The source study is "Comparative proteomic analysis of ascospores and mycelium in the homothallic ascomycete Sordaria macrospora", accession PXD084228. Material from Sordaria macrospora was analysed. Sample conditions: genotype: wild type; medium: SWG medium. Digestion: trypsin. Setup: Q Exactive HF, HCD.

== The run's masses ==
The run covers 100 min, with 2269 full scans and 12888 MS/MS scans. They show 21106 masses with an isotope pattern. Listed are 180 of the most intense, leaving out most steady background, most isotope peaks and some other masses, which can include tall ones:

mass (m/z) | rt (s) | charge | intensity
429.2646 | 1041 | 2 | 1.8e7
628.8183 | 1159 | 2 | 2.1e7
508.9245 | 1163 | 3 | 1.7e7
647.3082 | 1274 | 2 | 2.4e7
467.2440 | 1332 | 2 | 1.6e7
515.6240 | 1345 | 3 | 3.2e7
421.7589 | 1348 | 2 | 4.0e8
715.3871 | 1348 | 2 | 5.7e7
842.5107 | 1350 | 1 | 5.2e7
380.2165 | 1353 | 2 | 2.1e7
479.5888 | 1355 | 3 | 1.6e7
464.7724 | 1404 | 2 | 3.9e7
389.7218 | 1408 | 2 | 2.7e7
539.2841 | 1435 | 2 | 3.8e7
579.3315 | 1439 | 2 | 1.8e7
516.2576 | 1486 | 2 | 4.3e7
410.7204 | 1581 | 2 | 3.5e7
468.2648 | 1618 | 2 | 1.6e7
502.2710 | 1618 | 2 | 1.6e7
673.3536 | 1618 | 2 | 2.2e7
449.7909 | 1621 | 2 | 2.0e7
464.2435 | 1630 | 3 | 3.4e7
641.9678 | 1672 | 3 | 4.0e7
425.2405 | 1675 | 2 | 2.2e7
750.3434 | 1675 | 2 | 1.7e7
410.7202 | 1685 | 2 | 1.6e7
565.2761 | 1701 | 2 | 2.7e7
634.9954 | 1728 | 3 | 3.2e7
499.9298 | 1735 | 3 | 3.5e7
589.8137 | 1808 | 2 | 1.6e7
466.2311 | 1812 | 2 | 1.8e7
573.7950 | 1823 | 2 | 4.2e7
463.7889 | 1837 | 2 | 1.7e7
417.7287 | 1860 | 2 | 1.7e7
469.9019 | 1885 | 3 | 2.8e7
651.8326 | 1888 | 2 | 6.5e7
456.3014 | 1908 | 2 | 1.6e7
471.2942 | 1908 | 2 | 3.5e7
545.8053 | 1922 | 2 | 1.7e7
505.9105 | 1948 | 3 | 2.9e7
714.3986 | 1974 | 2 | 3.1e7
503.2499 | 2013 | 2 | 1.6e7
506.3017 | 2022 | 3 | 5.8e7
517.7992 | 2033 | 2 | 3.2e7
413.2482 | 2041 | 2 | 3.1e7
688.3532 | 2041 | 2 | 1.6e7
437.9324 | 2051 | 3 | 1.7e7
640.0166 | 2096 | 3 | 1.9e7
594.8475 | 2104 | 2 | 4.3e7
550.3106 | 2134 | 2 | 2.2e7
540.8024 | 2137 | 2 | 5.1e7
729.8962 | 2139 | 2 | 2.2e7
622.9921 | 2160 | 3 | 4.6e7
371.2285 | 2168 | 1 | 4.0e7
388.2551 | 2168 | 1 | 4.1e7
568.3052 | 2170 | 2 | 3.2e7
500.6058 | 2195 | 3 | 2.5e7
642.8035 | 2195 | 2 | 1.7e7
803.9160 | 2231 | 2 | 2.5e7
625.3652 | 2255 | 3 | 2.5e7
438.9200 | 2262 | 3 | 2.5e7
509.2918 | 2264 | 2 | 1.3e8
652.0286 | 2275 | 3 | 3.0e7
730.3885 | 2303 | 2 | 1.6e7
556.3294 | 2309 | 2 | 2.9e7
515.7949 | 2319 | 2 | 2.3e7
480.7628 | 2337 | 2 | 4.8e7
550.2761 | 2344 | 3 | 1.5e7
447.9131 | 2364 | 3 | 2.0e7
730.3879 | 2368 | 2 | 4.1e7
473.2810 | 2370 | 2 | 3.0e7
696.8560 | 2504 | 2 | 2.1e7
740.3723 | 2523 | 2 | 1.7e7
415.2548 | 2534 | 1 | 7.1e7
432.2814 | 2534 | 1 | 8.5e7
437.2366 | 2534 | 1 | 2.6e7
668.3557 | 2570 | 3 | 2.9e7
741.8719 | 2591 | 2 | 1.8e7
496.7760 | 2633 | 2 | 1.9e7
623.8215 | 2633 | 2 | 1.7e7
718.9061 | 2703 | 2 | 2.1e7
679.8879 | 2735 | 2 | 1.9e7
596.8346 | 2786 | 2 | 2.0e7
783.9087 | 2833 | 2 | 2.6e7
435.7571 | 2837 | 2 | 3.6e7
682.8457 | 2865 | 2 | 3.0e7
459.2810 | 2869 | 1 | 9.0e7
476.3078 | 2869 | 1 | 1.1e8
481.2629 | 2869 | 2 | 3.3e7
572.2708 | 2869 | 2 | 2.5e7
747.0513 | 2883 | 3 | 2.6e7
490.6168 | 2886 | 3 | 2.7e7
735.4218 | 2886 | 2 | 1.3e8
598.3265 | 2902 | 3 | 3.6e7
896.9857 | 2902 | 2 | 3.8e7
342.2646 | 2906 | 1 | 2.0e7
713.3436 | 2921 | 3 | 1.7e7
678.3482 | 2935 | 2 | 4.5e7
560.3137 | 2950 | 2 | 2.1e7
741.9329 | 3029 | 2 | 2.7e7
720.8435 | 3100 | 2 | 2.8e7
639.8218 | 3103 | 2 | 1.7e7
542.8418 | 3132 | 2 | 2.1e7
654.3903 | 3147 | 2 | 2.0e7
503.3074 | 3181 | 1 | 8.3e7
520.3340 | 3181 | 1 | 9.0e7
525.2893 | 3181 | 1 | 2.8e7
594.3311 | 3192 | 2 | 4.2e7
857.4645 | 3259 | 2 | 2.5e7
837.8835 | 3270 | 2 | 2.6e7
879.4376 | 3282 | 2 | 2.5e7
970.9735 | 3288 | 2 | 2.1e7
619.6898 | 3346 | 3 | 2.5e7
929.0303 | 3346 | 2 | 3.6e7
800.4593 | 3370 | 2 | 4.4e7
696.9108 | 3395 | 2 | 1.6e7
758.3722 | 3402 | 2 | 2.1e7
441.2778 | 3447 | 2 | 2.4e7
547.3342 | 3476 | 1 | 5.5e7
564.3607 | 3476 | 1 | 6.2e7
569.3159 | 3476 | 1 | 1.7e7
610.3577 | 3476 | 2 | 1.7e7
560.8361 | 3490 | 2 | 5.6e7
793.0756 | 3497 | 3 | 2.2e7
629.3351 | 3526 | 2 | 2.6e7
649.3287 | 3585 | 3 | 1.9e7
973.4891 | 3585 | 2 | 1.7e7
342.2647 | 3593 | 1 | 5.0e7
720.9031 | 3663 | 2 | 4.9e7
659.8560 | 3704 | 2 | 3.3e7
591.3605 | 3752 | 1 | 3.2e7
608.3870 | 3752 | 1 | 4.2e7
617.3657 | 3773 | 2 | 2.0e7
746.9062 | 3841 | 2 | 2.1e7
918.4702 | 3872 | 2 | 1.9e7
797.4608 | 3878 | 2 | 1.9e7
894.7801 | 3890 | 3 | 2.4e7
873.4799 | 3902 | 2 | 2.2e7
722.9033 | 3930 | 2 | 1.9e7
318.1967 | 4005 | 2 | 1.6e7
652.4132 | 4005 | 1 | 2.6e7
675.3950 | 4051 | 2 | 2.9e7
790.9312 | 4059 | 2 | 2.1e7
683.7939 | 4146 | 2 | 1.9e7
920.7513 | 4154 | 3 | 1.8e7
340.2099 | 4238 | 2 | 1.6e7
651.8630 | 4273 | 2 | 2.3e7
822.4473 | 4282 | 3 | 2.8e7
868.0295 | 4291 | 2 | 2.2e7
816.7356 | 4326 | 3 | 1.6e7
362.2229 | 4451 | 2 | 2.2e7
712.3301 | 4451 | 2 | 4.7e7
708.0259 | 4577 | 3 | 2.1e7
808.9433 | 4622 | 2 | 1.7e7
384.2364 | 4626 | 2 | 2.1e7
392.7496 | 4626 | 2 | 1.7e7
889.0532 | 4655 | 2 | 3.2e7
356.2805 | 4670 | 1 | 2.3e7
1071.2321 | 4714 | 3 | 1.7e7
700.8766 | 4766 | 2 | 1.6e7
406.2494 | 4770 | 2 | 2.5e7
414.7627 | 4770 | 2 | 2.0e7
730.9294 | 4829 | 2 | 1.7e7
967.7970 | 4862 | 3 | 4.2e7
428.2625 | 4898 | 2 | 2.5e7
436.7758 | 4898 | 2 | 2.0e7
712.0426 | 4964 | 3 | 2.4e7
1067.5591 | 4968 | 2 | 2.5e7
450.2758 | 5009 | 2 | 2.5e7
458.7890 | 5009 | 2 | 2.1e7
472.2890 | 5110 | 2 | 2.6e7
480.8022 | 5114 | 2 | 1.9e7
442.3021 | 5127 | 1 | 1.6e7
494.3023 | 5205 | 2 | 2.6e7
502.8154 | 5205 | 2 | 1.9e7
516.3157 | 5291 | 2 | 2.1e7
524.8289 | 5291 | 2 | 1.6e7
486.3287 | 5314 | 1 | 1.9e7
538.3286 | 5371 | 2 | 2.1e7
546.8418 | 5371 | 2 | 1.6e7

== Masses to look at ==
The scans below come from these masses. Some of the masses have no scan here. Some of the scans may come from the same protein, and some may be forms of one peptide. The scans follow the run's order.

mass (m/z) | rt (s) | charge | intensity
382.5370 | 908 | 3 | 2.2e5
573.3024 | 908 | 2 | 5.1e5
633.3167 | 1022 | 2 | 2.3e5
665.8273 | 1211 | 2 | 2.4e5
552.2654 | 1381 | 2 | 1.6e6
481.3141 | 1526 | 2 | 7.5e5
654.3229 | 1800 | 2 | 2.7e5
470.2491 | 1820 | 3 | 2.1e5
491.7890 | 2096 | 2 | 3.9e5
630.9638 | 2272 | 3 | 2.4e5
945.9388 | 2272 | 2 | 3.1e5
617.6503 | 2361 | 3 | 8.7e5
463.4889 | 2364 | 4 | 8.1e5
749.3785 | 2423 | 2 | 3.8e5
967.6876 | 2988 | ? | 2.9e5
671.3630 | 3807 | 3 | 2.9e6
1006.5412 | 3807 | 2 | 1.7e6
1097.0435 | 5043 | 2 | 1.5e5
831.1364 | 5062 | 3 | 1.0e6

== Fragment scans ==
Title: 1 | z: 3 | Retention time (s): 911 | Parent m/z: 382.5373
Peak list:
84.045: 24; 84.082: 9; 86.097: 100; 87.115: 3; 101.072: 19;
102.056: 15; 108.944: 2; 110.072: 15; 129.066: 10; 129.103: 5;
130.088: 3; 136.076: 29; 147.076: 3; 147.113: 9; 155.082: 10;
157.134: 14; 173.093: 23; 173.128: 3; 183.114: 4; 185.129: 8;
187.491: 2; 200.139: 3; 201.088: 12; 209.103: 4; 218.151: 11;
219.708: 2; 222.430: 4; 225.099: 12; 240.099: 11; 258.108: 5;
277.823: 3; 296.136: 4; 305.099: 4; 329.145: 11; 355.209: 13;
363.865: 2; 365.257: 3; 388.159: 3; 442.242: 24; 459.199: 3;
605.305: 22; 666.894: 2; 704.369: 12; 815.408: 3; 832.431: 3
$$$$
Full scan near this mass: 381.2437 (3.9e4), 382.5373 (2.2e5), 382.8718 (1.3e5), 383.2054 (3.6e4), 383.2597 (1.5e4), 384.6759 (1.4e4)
Sequences that fit:
1. IAEQVYSHAK - near certain
Fragment assignments: imm E-H2O at 84.045, imm K-NH3 at 84.082, imm L/I at 86.097, imm Q at 101.072, imm E at 102.056, imm H at 110.072, y1-H2O at 129.103, y1-NH3 at 130.088, imm Y at 136.076, y1 at 147.113, a2 at 157.134, internal AE-CO at 173.093, b2 at 185.129, y2-H2O at 200.139, internal AE at 201.088, internal HA at 209.103, y2 at 218.151, internal SH at 225.099, internal EQ-H2O at 240.099, internal EQ at 258.108, internal SHA at 296.136, internal AEQ at 329.145, y3 at 355.209, y4 at 442.242, internal YSHA at 459.199, y5 at 605.305, b6 at 704.369, y7-NH3 at 815.408, y7 at 832.431

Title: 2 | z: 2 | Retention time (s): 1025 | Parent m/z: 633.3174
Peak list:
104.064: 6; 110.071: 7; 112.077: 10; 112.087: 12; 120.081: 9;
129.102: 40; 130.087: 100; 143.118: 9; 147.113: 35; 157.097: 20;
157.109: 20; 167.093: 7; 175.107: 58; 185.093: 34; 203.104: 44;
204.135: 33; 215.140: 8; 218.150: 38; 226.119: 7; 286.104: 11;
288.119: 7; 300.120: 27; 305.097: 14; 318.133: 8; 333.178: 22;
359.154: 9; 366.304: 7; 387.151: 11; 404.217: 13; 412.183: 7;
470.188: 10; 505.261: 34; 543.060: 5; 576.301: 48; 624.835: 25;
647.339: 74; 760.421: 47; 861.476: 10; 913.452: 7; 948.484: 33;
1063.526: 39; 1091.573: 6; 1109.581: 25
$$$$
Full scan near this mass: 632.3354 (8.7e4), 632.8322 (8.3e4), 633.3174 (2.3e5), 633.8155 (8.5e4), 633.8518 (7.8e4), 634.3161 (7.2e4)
Sequences that fit:
1. TTDSTLAATADAK - near certain
Fragment assignments: y1-H2O at 129.102, y1-NH3 at 130.087, y1 at 147.113, a2 at 175.107, b2-H2O at 185.093, b2 at 203.104, internal TL at 215.140, y2 at 218.150, internal TAD at 288.119, b3-H2O at 300.120, b3 at 318.133, y3 at 333.178, internal ATAD at 359.154, b4-H2O at 387.151, y4 at 404.217, y5 at 505.261, y6 at 576.301, y7 at 647.339, y8 at 760.421, y9 at 861.476, y10 at 948.484, y11 at 1063.526

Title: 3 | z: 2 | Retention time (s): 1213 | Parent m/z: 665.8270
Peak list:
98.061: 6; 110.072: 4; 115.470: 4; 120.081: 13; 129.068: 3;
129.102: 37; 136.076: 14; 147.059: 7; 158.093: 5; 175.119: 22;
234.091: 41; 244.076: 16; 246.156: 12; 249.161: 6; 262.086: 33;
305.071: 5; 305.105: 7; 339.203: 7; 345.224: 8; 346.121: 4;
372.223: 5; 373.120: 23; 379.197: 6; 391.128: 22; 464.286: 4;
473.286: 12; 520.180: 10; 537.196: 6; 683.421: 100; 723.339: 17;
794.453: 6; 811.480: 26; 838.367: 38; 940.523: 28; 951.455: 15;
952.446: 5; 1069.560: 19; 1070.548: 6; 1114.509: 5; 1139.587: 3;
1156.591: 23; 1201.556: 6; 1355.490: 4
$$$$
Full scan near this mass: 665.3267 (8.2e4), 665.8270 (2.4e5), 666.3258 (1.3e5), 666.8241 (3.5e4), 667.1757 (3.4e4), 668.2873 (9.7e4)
Sequences that fit:
1. (+43.01)-MSEEQPLQVAR - very likely
Fragment assignments: a1 at 147.059, y1-NH3 at 158.093, y1 at 175.119, a2 at 234.091, b2-H2O at 244.076, y2 at 246.156, b2 at 262.086, internal QPL at 339.203, y3 at 345.224, b3-H2O at 373.120, b3 at 391.128, y4 at 473.286, y6 at 683.421, y7-NH3 at 794.453, y7 at 811.480, y8 at 940.523, y9 at 1069.560, y10 at 1156.591

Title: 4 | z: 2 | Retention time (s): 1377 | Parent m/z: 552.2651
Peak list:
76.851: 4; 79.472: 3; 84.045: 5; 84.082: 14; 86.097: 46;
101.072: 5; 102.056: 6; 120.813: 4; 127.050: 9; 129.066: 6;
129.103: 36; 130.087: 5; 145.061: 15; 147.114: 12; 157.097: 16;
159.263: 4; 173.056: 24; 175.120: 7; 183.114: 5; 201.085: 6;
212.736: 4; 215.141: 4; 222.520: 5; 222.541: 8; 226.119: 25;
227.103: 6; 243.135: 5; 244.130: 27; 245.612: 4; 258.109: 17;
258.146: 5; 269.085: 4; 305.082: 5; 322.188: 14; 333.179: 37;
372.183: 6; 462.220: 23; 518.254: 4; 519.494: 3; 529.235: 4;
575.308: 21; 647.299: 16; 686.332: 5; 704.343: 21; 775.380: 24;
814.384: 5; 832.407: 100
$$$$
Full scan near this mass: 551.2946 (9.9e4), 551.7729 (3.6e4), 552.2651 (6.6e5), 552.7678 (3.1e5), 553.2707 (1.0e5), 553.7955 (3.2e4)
Sequences that fit:
1. EAAQETTPEK - likely
Fragment assignments: imm E-H2O at 84.045, imm K-NH3 at 84.082, imm Q at 101.072, a1 at 102.056, y1-H2O at 129.103, y1-NH3 at 130.087, y1 at 147.114, b2 at 201.085, a3 at 244.130, y2-H2O at 258.146, b5 at 529.235, y5 at 575.308, y6-H2O at 686.332, y6 at 704.343, y7-H2O at 814.384, y7 at 832.407

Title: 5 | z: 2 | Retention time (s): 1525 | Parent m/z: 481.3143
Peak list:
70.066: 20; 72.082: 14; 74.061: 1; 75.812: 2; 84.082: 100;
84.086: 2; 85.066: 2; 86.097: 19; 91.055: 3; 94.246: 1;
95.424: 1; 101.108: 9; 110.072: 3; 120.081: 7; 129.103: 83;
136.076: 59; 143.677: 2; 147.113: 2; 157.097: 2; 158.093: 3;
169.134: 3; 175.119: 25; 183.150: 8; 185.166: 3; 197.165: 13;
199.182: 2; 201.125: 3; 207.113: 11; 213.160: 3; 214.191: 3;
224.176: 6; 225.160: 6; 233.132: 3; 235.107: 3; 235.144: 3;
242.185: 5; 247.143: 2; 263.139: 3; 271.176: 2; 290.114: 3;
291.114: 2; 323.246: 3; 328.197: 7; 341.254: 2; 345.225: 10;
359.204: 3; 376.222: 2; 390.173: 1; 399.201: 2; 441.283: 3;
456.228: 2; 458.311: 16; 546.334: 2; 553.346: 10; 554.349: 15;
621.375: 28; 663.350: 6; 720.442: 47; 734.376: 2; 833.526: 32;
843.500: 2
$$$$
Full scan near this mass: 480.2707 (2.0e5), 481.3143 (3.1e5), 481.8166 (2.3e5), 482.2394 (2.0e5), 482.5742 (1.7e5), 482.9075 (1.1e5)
Sequences that fit:
1. KLVYIGLR - near certain
Fragment assignments: imm V at 72.082, imm K-NH3 at 84.082, imm L/I at 86.097, a1 at 101.108, imm Y at 136.076, y1-NH3 at 158.093, y1 at 175.119, internal LV-CO at 185.166, internal LV at 213.160, a2 at 214.191, b2-H2O at 224.176, b2-NH3 at 225.160, internal VY-CO at 235.144, b2 at 242.185, internal VY at 263.139, y2-NH3 at 271.176, b3-H2O at 323.246, y3-NH3 at 328.197, b3 at 341.254, y3 at 345.225, internal LVY at 376.222, y4-NH3 at 441.283, y4 at 458.311, y5 at 621.375, y6 at 720.442, y7 at 833.526

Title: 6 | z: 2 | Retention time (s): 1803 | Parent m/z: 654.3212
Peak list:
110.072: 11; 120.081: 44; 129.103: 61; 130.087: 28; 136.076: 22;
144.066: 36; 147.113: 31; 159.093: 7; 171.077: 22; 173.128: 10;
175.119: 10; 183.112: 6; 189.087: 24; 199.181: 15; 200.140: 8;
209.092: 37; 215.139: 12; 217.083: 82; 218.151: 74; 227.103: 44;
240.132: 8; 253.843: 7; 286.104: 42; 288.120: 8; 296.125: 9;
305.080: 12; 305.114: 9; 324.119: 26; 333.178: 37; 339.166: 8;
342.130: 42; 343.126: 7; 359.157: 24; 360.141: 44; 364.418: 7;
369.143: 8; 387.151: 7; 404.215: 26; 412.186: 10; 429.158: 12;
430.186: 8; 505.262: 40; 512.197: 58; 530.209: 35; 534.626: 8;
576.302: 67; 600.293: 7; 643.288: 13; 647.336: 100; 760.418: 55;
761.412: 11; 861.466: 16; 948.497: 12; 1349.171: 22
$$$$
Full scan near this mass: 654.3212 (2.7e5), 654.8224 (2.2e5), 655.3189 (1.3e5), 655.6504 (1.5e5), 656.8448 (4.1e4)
Relative to scan 2, the neutral mass is about 42.01 Da heavier. Shared peaks include scan 2's y3, y4, y5, y6, y7, y8, y9 and y10. Moved by the same mass: scan 2's b3 to 360.141.
Sequences that fit:
1. (+42.01)-TTDSTLAATADAK - near certain
Fragment assignments: y1-H2O at 129.103, y1-NH3 at 130.087, b1 at 144.066, y1 at 147.113, internal ST-H2O at 171.077, internal ST at 189.087, y2-H2O at 200.140, internal TL at 215.139, internal TD at 217.083, y2 at 218.151, b2-H2O at 227.103, internal TAD at 288.120, y3 at 333.178, b3-H2O at 342.130, internal ATAD at 359.157, b3 at 360.141, y4 at 404.215, b4-H2O at 429.158, y5 at 505.262, b5-H2O at 530.209, y6 at 576.302, b6-H2O at 643.288, y7 at 647.336, y8 at 760.418, y9 at 861.466, y10 at 948.497

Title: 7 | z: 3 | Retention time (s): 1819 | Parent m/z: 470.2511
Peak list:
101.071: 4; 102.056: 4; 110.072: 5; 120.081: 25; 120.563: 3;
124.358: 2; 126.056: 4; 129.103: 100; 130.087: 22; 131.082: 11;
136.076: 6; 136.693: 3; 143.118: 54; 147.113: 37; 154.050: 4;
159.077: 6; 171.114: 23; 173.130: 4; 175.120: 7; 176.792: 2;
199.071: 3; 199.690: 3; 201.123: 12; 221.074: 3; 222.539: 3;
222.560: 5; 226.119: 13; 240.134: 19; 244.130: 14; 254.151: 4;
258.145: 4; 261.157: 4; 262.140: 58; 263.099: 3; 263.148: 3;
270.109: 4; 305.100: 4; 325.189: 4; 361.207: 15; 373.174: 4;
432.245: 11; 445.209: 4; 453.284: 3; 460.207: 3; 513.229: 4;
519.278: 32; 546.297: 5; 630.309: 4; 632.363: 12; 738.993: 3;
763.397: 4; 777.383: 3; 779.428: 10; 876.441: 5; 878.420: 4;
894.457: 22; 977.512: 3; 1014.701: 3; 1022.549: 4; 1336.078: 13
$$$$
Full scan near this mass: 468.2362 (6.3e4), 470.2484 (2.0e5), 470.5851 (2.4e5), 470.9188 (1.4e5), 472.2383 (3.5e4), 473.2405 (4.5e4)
Sequences that fit:
1. VASEKDFLSAVDK - near certain
Fragment assignments: imm E at 102.056, imm F at 120.081, y1-H2O at 129.103, y1-NH3 at 130.087, internal AS-CO at 131.082, a2 at 143.118, y1 at 147.113, internal AS at 159.077, b2 at 171.114, internal LS-CO at 173.130, internal LS at 201.123, b3-H2O at 240.134, y2-H2O at 244.130, b3 at 258.145, y2 at 262.140, y3 at 361.207, internal EKD at 373.174, y4 at 432.245, internal SEKD at 460.207, y5 at 519.278, b6 at 630.309, y6 at 632.363, b7 at 777.383, y7 at 779.428, y8-H2O at 876.441, y8 at 894.457, y9 at 1022.549

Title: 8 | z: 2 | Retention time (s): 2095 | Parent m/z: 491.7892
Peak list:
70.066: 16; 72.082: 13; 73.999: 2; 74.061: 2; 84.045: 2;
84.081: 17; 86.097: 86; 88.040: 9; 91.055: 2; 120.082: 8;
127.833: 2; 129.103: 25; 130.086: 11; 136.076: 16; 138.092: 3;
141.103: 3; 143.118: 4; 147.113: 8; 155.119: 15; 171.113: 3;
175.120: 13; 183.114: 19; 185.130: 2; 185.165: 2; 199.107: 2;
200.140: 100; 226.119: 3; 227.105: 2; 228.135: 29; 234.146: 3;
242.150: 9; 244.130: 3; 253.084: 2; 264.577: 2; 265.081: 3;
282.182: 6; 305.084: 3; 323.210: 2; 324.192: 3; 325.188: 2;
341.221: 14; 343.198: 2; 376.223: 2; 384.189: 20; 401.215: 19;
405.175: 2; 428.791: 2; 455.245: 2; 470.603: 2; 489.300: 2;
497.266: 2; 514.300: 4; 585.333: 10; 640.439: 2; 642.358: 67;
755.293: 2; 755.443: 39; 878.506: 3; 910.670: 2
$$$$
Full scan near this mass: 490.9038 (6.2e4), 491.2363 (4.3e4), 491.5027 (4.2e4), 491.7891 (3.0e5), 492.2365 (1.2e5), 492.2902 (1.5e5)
Sequences that fit:
1. NLLGAIPER - near certain
Fragment assignments: imm P at 70.066, imm E-H2O at 84.045, imm L/I at 86.097, internal LG-CO at 143.118, internal LG at 171.113, y1 at 175.120, internal AI at 185.130, internal PE-CO at 199.107, a2 at 200.140, internal PE at 227.105, b2 at 228.135, internal LGA at 242.150, internal AIP at 282.182, b3-H2O at 323.210, b3-NH3 at 324.192, b3 at 341.221, y3-NH3 at 384.189, y3 at 401.215, y4 at 514.300, y5 at 585.333, y6 at 642.358, y7 at 755.443

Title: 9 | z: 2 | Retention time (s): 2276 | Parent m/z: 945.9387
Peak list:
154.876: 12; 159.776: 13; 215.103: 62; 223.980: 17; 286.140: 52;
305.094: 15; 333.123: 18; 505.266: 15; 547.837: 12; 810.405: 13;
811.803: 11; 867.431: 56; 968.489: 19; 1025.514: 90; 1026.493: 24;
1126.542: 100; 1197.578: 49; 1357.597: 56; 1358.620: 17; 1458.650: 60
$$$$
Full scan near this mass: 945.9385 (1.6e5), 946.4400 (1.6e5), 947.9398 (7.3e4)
Sequences that fit:
1. VDAFTC(+57.02)ATGTGGTFAGTTR - near certain
Fragment assignments: b2 at 215.103, b3 at 286.140, internal TC(+57.02)A at 333.123, y5 at 505.266, y8 at 810.405, y9 at 867.431, y10 at 968.489, y11 at 1025.514, y12 at 1126.542, y13 at 1197.578, y14 at 1357.597, y15 at 1458.650

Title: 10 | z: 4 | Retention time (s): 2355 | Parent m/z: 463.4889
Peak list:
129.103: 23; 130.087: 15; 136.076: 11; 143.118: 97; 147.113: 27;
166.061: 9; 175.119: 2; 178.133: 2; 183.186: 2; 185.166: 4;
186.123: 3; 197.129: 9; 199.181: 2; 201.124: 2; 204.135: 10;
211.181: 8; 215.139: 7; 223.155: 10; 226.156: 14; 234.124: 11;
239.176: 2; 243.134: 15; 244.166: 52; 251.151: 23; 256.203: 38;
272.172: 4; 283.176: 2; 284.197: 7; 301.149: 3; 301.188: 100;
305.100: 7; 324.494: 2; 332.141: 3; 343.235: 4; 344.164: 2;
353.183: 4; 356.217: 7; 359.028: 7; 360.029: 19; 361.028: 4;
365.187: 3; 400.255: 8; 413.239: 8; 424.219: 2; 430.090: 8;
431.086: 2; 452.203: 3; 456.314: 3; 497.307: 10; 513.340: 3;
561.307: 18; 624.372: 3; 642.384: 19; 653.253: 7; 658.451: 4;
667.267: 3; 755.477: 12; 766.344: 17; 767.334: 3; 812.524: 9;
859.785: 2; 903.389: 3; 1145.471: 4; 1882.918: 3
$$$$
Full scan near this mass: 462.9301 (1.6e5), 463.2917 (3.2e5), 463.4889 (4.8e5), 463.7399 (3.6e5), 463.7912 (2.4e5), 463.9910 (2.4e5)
Sequences that fit:
1. LHGDDEVHLYTDLVPK - near certain
Fragment assignments: y1-H2O at 129.103, y1-NH3 at 130.087, imm Y at 136.076, y1 at 147.113, a2 at 223.155, y2-H2O at 226.156, y2 at 244.166, b2 at 251.151, y3 at 343.235, b8(2+) at 452.203, y4 at 456.314, b6 at 667.267, b7 at 766.344, b8 at 903.389

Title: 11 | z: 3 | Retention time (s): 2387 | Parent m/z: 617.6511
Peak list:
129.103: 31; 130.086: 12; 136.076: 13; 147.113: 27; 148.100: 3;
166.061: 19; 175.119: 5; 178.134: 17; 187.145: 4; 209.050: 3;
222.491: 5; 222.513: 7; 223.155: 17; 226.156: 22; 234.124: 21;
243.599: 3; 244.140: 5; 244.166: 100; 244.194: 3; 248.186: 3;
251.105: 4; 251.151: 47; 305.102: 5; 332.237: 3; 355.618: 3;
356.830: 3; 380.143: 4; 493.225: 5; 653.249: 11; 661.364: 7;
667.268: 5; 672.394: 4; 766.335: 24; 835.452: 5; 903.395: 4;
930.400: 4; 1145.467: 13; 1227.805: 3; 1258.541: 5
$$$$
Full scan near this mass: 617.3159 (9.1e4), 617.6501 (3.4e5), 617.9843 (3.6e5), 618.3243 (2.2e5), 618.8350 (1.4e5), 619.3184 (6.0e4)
The same neutral mass as scan 10, in a different charge state. The peaks in common include scan 10's b2, b6, b7, b8, y1 and y2.
Sequences that fit:
1. LHGDDEVHLYTDLVPK - near certain
Fragment assignments: y1-H2O at 129.103, y1-NH3 at 130.086, imm Y at 136.076, y1 at 147.113, a2 at 223.155, y2-H2O at 226.156, y2 at 244.166, b2 at 251.151, internal YTD at 380.143, b6 at 667.268, y6 at 672.394, b7 at 766.335, y7 at 835.452, b8 at 903.395

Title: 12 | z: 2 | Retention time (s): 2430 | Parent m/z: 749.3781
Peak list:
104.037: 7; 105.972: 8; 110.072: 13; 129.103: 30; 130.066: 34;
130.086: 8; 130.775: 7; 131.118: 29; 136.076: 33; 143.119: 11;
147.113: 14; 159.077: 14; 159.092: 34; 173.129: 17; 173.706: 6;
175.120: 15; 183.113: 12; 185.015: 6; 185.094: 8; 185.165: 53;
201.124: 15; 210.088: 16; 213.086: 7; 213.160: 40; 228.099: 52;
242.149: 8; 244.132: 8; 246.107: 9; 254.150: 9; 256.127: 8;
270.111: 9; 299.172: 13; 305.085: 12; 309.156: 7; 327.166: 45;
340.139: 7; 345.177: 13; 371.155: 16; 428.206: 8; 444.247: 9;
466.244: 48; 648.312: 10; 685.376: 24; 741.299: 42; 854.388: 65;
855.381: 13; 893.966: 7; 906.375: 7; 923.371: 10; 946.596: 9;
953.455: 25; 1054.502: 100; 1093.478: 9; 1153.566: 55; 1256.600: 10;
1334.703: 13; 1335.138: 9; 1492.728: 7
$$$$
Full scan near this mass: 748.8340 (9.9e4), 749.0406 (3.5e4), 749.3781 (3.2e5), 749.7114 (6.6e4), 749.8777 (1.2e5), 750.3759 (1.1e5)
Sequences that fit:
1. GSTVVTVLC(+57.02)DGAYR - near certain
Fragment assignments: imm Y at 136.076, internal TV-CO at 173.129, y1 at 175.120, internal TV-H2O at 183.113, internal VL-CO at 185.165, internal TV at 201.124, internal VL at 213.160, b3-H2O at 228.099, b3 at 246.107, b4-H2O at 327.166, b4 at 345.177, b5 at 444.247, y4 at 466.244, y6 at 741.299, y7 at 854.388, y8 at 953.455, y9 at 1054.502, y10 at 1153.566

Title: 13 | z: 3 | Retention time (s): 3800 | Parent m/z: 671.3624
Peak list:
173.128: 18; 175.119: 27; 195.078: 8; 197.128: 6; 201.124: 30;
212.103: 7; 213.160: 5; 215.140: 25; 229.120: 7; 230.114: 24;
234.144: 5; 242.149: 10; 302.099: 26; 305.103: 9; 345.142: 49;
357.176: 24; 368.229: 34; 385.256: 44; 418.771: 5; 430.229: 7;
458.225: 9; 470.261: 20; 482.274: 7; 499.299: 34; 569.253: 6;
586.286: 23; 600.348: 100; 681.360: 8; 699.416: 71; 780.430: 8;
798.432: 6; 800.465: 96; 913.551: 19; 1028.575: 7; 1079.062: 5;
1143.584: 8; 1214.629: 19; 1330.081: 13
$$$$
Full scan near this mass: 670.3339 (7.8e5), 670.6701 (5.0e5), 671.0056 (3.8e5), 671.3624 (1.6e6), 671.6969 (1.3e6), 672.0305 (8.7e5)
Sequences that fit:
1. TQDIQLVADDLTVTNPIR - near certain
Fragment assignments: internal TV-CO at 173.128, y1 at 175.119, internal LT-H2O at 197.128, internal TV at 201.124, b2-H2O at 212.103, internal LV at 213.160, internal LT at 215.140, internal DI at 229.120, b2 at 230.114, internal IQ at 242.149, internal ADD at 302.099, b3 at 345.142, internal QDI at 357.176, y3-NH3 at 368.229, y3 at 385.256, a4 at 430.229, b4 at 458.225, internal DIQL at 470.261, y4-NH3 at 482.274, y4 at 499.299, b5-NH3 at 569.253, b5 at 586.286, y5 at 600.348, b6-H2O at 681.360, y6 at 699.416, b7-H2O at 780.430, b7 at 798.432, y7 at 800.465, y8 at 913.551, y9 at 1028.575, y11 at 1214.629

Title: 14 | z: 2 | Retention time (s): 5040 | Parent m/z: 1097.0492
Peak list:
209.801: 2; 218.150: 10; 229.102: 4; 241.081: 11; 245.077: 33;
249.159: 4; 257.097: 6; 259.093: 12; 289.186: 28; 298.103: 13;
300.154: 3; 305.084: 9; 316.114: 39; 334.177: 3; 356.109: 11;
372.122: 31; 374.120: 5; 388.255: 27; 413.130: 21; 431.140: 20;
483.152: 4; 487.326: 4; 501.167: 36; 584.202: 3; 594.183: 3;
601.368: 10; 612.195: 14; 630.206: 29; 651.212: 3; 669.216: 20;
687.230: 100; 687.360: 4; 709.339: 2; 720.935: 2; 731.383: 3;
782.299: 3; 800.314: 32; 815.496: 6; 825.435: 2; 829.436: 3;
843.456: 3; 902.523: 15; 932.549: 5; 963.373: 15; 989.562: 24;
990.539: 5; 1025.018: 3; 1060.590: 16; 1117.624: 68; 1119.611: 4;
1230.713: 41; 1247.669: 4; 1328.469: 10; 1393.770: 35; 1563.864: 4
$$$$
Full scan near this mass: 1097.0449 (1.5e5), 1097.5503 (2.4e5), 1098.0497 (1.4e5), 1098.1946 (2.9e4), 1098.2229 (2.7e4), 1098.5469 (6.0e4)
Sequences that fit:
1. C(+39.99)LDEEGLYLGASSTLNVVAAK - likely
Fragment assignments: y2 at 218.150, a2 at 229.102, internal EE-H2O at 241.081, internal DE at 245.077, b2 at 257.097, internal EE at 259.093, y3 at 289.186, internal EEG-H2O at 298.103, internal EGL at 300.154, internal EEG at 316.114, internal GLY at 334.177, internal DEE-H2O at 356.109, b3 at 372.122, internal DEE at 374.120, y4 at 388.255, internal DEEG at 431.140, b4-H2O at 483.152, y5 at 487.326, b4 at 501.167, y6 at 601.368, b5-H2O at 612.195, b5 at 630.206, b6-H2O at 669.216, b6 at 687.230, b7-H2O at 782.299, b7 at 800.314, y8 at 815.496, y9 at 902.523, b8 at 963.373, y10 at 989.562, y11 at 1060.590, y12 at 1117.624, y13 at 1230.713, y14 at 1393.770, y16 at 1563.864

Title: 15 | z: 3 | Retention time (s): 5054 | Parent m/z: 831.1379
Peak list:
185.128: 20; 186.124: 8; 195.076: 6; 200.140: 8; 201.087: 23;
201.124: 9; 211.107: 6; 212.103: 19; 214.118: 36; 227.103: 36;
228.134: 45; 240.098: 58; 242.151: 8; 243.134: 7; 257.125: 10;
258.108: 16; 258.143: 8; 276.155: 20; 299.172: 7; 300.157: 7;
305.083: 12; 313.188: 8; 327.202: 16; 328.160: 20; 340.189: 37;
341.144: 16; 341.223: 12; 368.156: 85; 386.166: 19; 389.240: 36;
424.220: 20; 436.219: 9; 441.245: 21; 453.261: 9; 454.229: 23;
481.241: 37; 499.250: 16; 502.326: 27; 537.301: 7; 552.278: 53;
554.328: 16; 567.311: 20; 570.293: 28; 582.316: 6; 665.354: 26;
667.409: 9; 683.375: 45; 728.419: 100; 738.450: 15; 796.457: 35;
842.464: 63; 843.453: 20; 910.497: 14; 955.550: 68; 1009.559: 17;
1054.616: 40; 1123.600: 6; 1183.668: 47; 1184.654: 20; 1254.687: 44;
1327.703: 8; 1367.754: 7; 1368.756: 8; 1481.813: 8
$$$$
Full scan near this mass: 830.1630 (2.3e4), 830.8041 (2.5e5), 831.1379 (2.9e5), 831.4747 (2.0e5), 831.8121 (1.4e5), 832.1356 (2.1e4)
Sequences that fit:
1. EQQLALINVNLAEVLNPEIIEK with an M+1 precursor - near certain
Fragment assignments: internal LA at 185.128, internal NV-CO at 186.124, internal IN-CO at 200.140, internal AE at 201.087, internal NP at 212.103, internal NV at 214.118, internal PE at 227.103, internal IN at 228.134, b2-H2O at 240.098, internal QL at 242.151, internal EI at 243.134, internal QQ at 257.125, b2 at 258.108, y2-H2O at 258.143, y2 at 276.155, internal NLA at 299.172, internal AEV at 300.157, internal QLA at 313.188, internal INV at 327.202, internal NVN at 328.160, internal PEI at 340.189, internal NPE at 341.144, b3-H2O at 368.156, b3 at 386.166, y3 at 389.240, internal QQLA at 441.245, internal LNPE at 454.229, b4-H2O at 481.241, b4 at 499.250, y4 at 502.326, b5-H2O at 552.278, b5 at 570.293, internal PEIIE at 582.316, b6-H2O at 665.354, b6 at 683.375, y6 at 728.419, b7 at 796.457, y7 at 842.464, b8 at 910.497, y8 at 955.550, b9 at 1009.559, y9 at 1054.616, b10 at 1123.600, y10 at 1183.668, y11 at 1254.687, y12 at 1367.754, y12+i at 1368.756, y13 at 1481.813

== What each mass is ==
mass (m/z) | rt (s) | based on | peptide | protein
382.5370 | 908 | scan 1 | IAEQVYSHAK | Arginase (A0A8S9A3X1)
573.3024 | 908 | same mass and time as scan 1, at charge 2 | IAEQVYSHAK | Arginase (A0A8S9A3X1)
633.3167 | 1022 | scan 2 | TTDSTLAATADAK | Tyrosine--tRNA ligase (A0A8S8ZM13)
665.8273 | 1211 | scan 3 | (+43.01)-MSEEQPLQVAR | 26S proteasome regulatory subunit 7 homolog (A0A8S8ZNW1)
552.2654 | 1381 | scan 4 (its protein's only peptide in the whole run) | EAAQETTPEK (uncertain) | Histidine biosynthesis trifunctional protein (A0A8S8ZWA6), if the peptide is right (rests on one peptide)
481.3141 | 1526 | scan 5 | KLVYIGLR | Arginase (A0A8S9A3X1)
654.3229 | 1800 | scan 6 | (+42.01)-TTDSTLAATADAK | Tyrosine--tRNA ligase (A0A8S8ZM13)
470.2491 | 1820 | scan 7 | VASEKDFLSAVDK | 26S proteasome regulatory subunit 7 homolog (A0A8S8ZNW1)
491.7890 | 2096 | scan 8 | NLLGAIPER | Cysteine synthase 1 (A0A8S8ZU07)
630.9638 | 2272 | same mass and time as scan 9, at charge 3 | VDAFTC(+57.02)ATGTGGTFAGTTR | Cysteine synthase 1 (A0A8S8ZU07)
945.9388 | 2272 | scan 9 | VDAFTC(+57.02)ATGTGGTFAGTTR | Cysteine synthase 1 (A0A8S8ZU07)
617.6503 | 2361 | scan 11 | LHGDDEVHLYTDLVPK | Arginase (A0A8S9A3X1)
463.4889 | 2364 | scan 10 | LHGDDEVHLYTDLVPK | Arginase (A0A8S9A3X1)
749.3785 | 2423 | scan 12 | GSTVVTVLC(+57.02)DGAYR | Cysteine synthase 1 (A0A8S8ZU07)
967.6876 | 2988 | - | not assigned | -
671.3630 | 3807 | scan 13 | TQDIQLVADDLTVTNPIR | Enolase (A0A8S8ZQ61)
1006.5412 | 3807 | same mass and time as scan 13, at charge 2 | TQDIQLVADDLTVTNPIR | Enolase (A0A8S8ZQ61)
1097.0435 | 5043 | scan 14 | C(+39.99)LDEEGLYLGASSTLNVVAAK (uncertain) | Cysteine synthase 1 (A0A8S8ZU07), if the peptide is right
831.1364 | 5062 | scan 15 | EQQLALINVNLAEVLNPEIIEK with an M+1 precursor | Tyrosine--tRNA ligase (A0A8S8ZM13)

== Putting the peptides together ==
- Scans 1, 5, 10 and 11: 3 peptides of Arginase (SMACR_03556, A0A8S9A3X1). These scans cover residues 95-110, 131-140 and 229-236 of its 364 residues.
- Scans 2, 6 and 15: 2 peptides of Tyrosine--tRNA ligase (SMACR_05150, A0A8S8ZM13). These scans cover residues 2-14 and 26-47 of its 369 residues.
- Scans 3 and 7: 2 peptides of 26S proteasome regulatory subunit 7 homolog (SMACR_00604, A0A8S8ZNW1). These scans cover residues 91-101 and 409-421 of its 439 residues.
- Scans 8, 9 and 12: 3 peptides of Cysteine synthase 1 (SMACR_02214, A0A8S8ZU07). These scans cover residues 269-287, 394-407 and 422-430 of its 438 residues. Scan 14 may belong here too.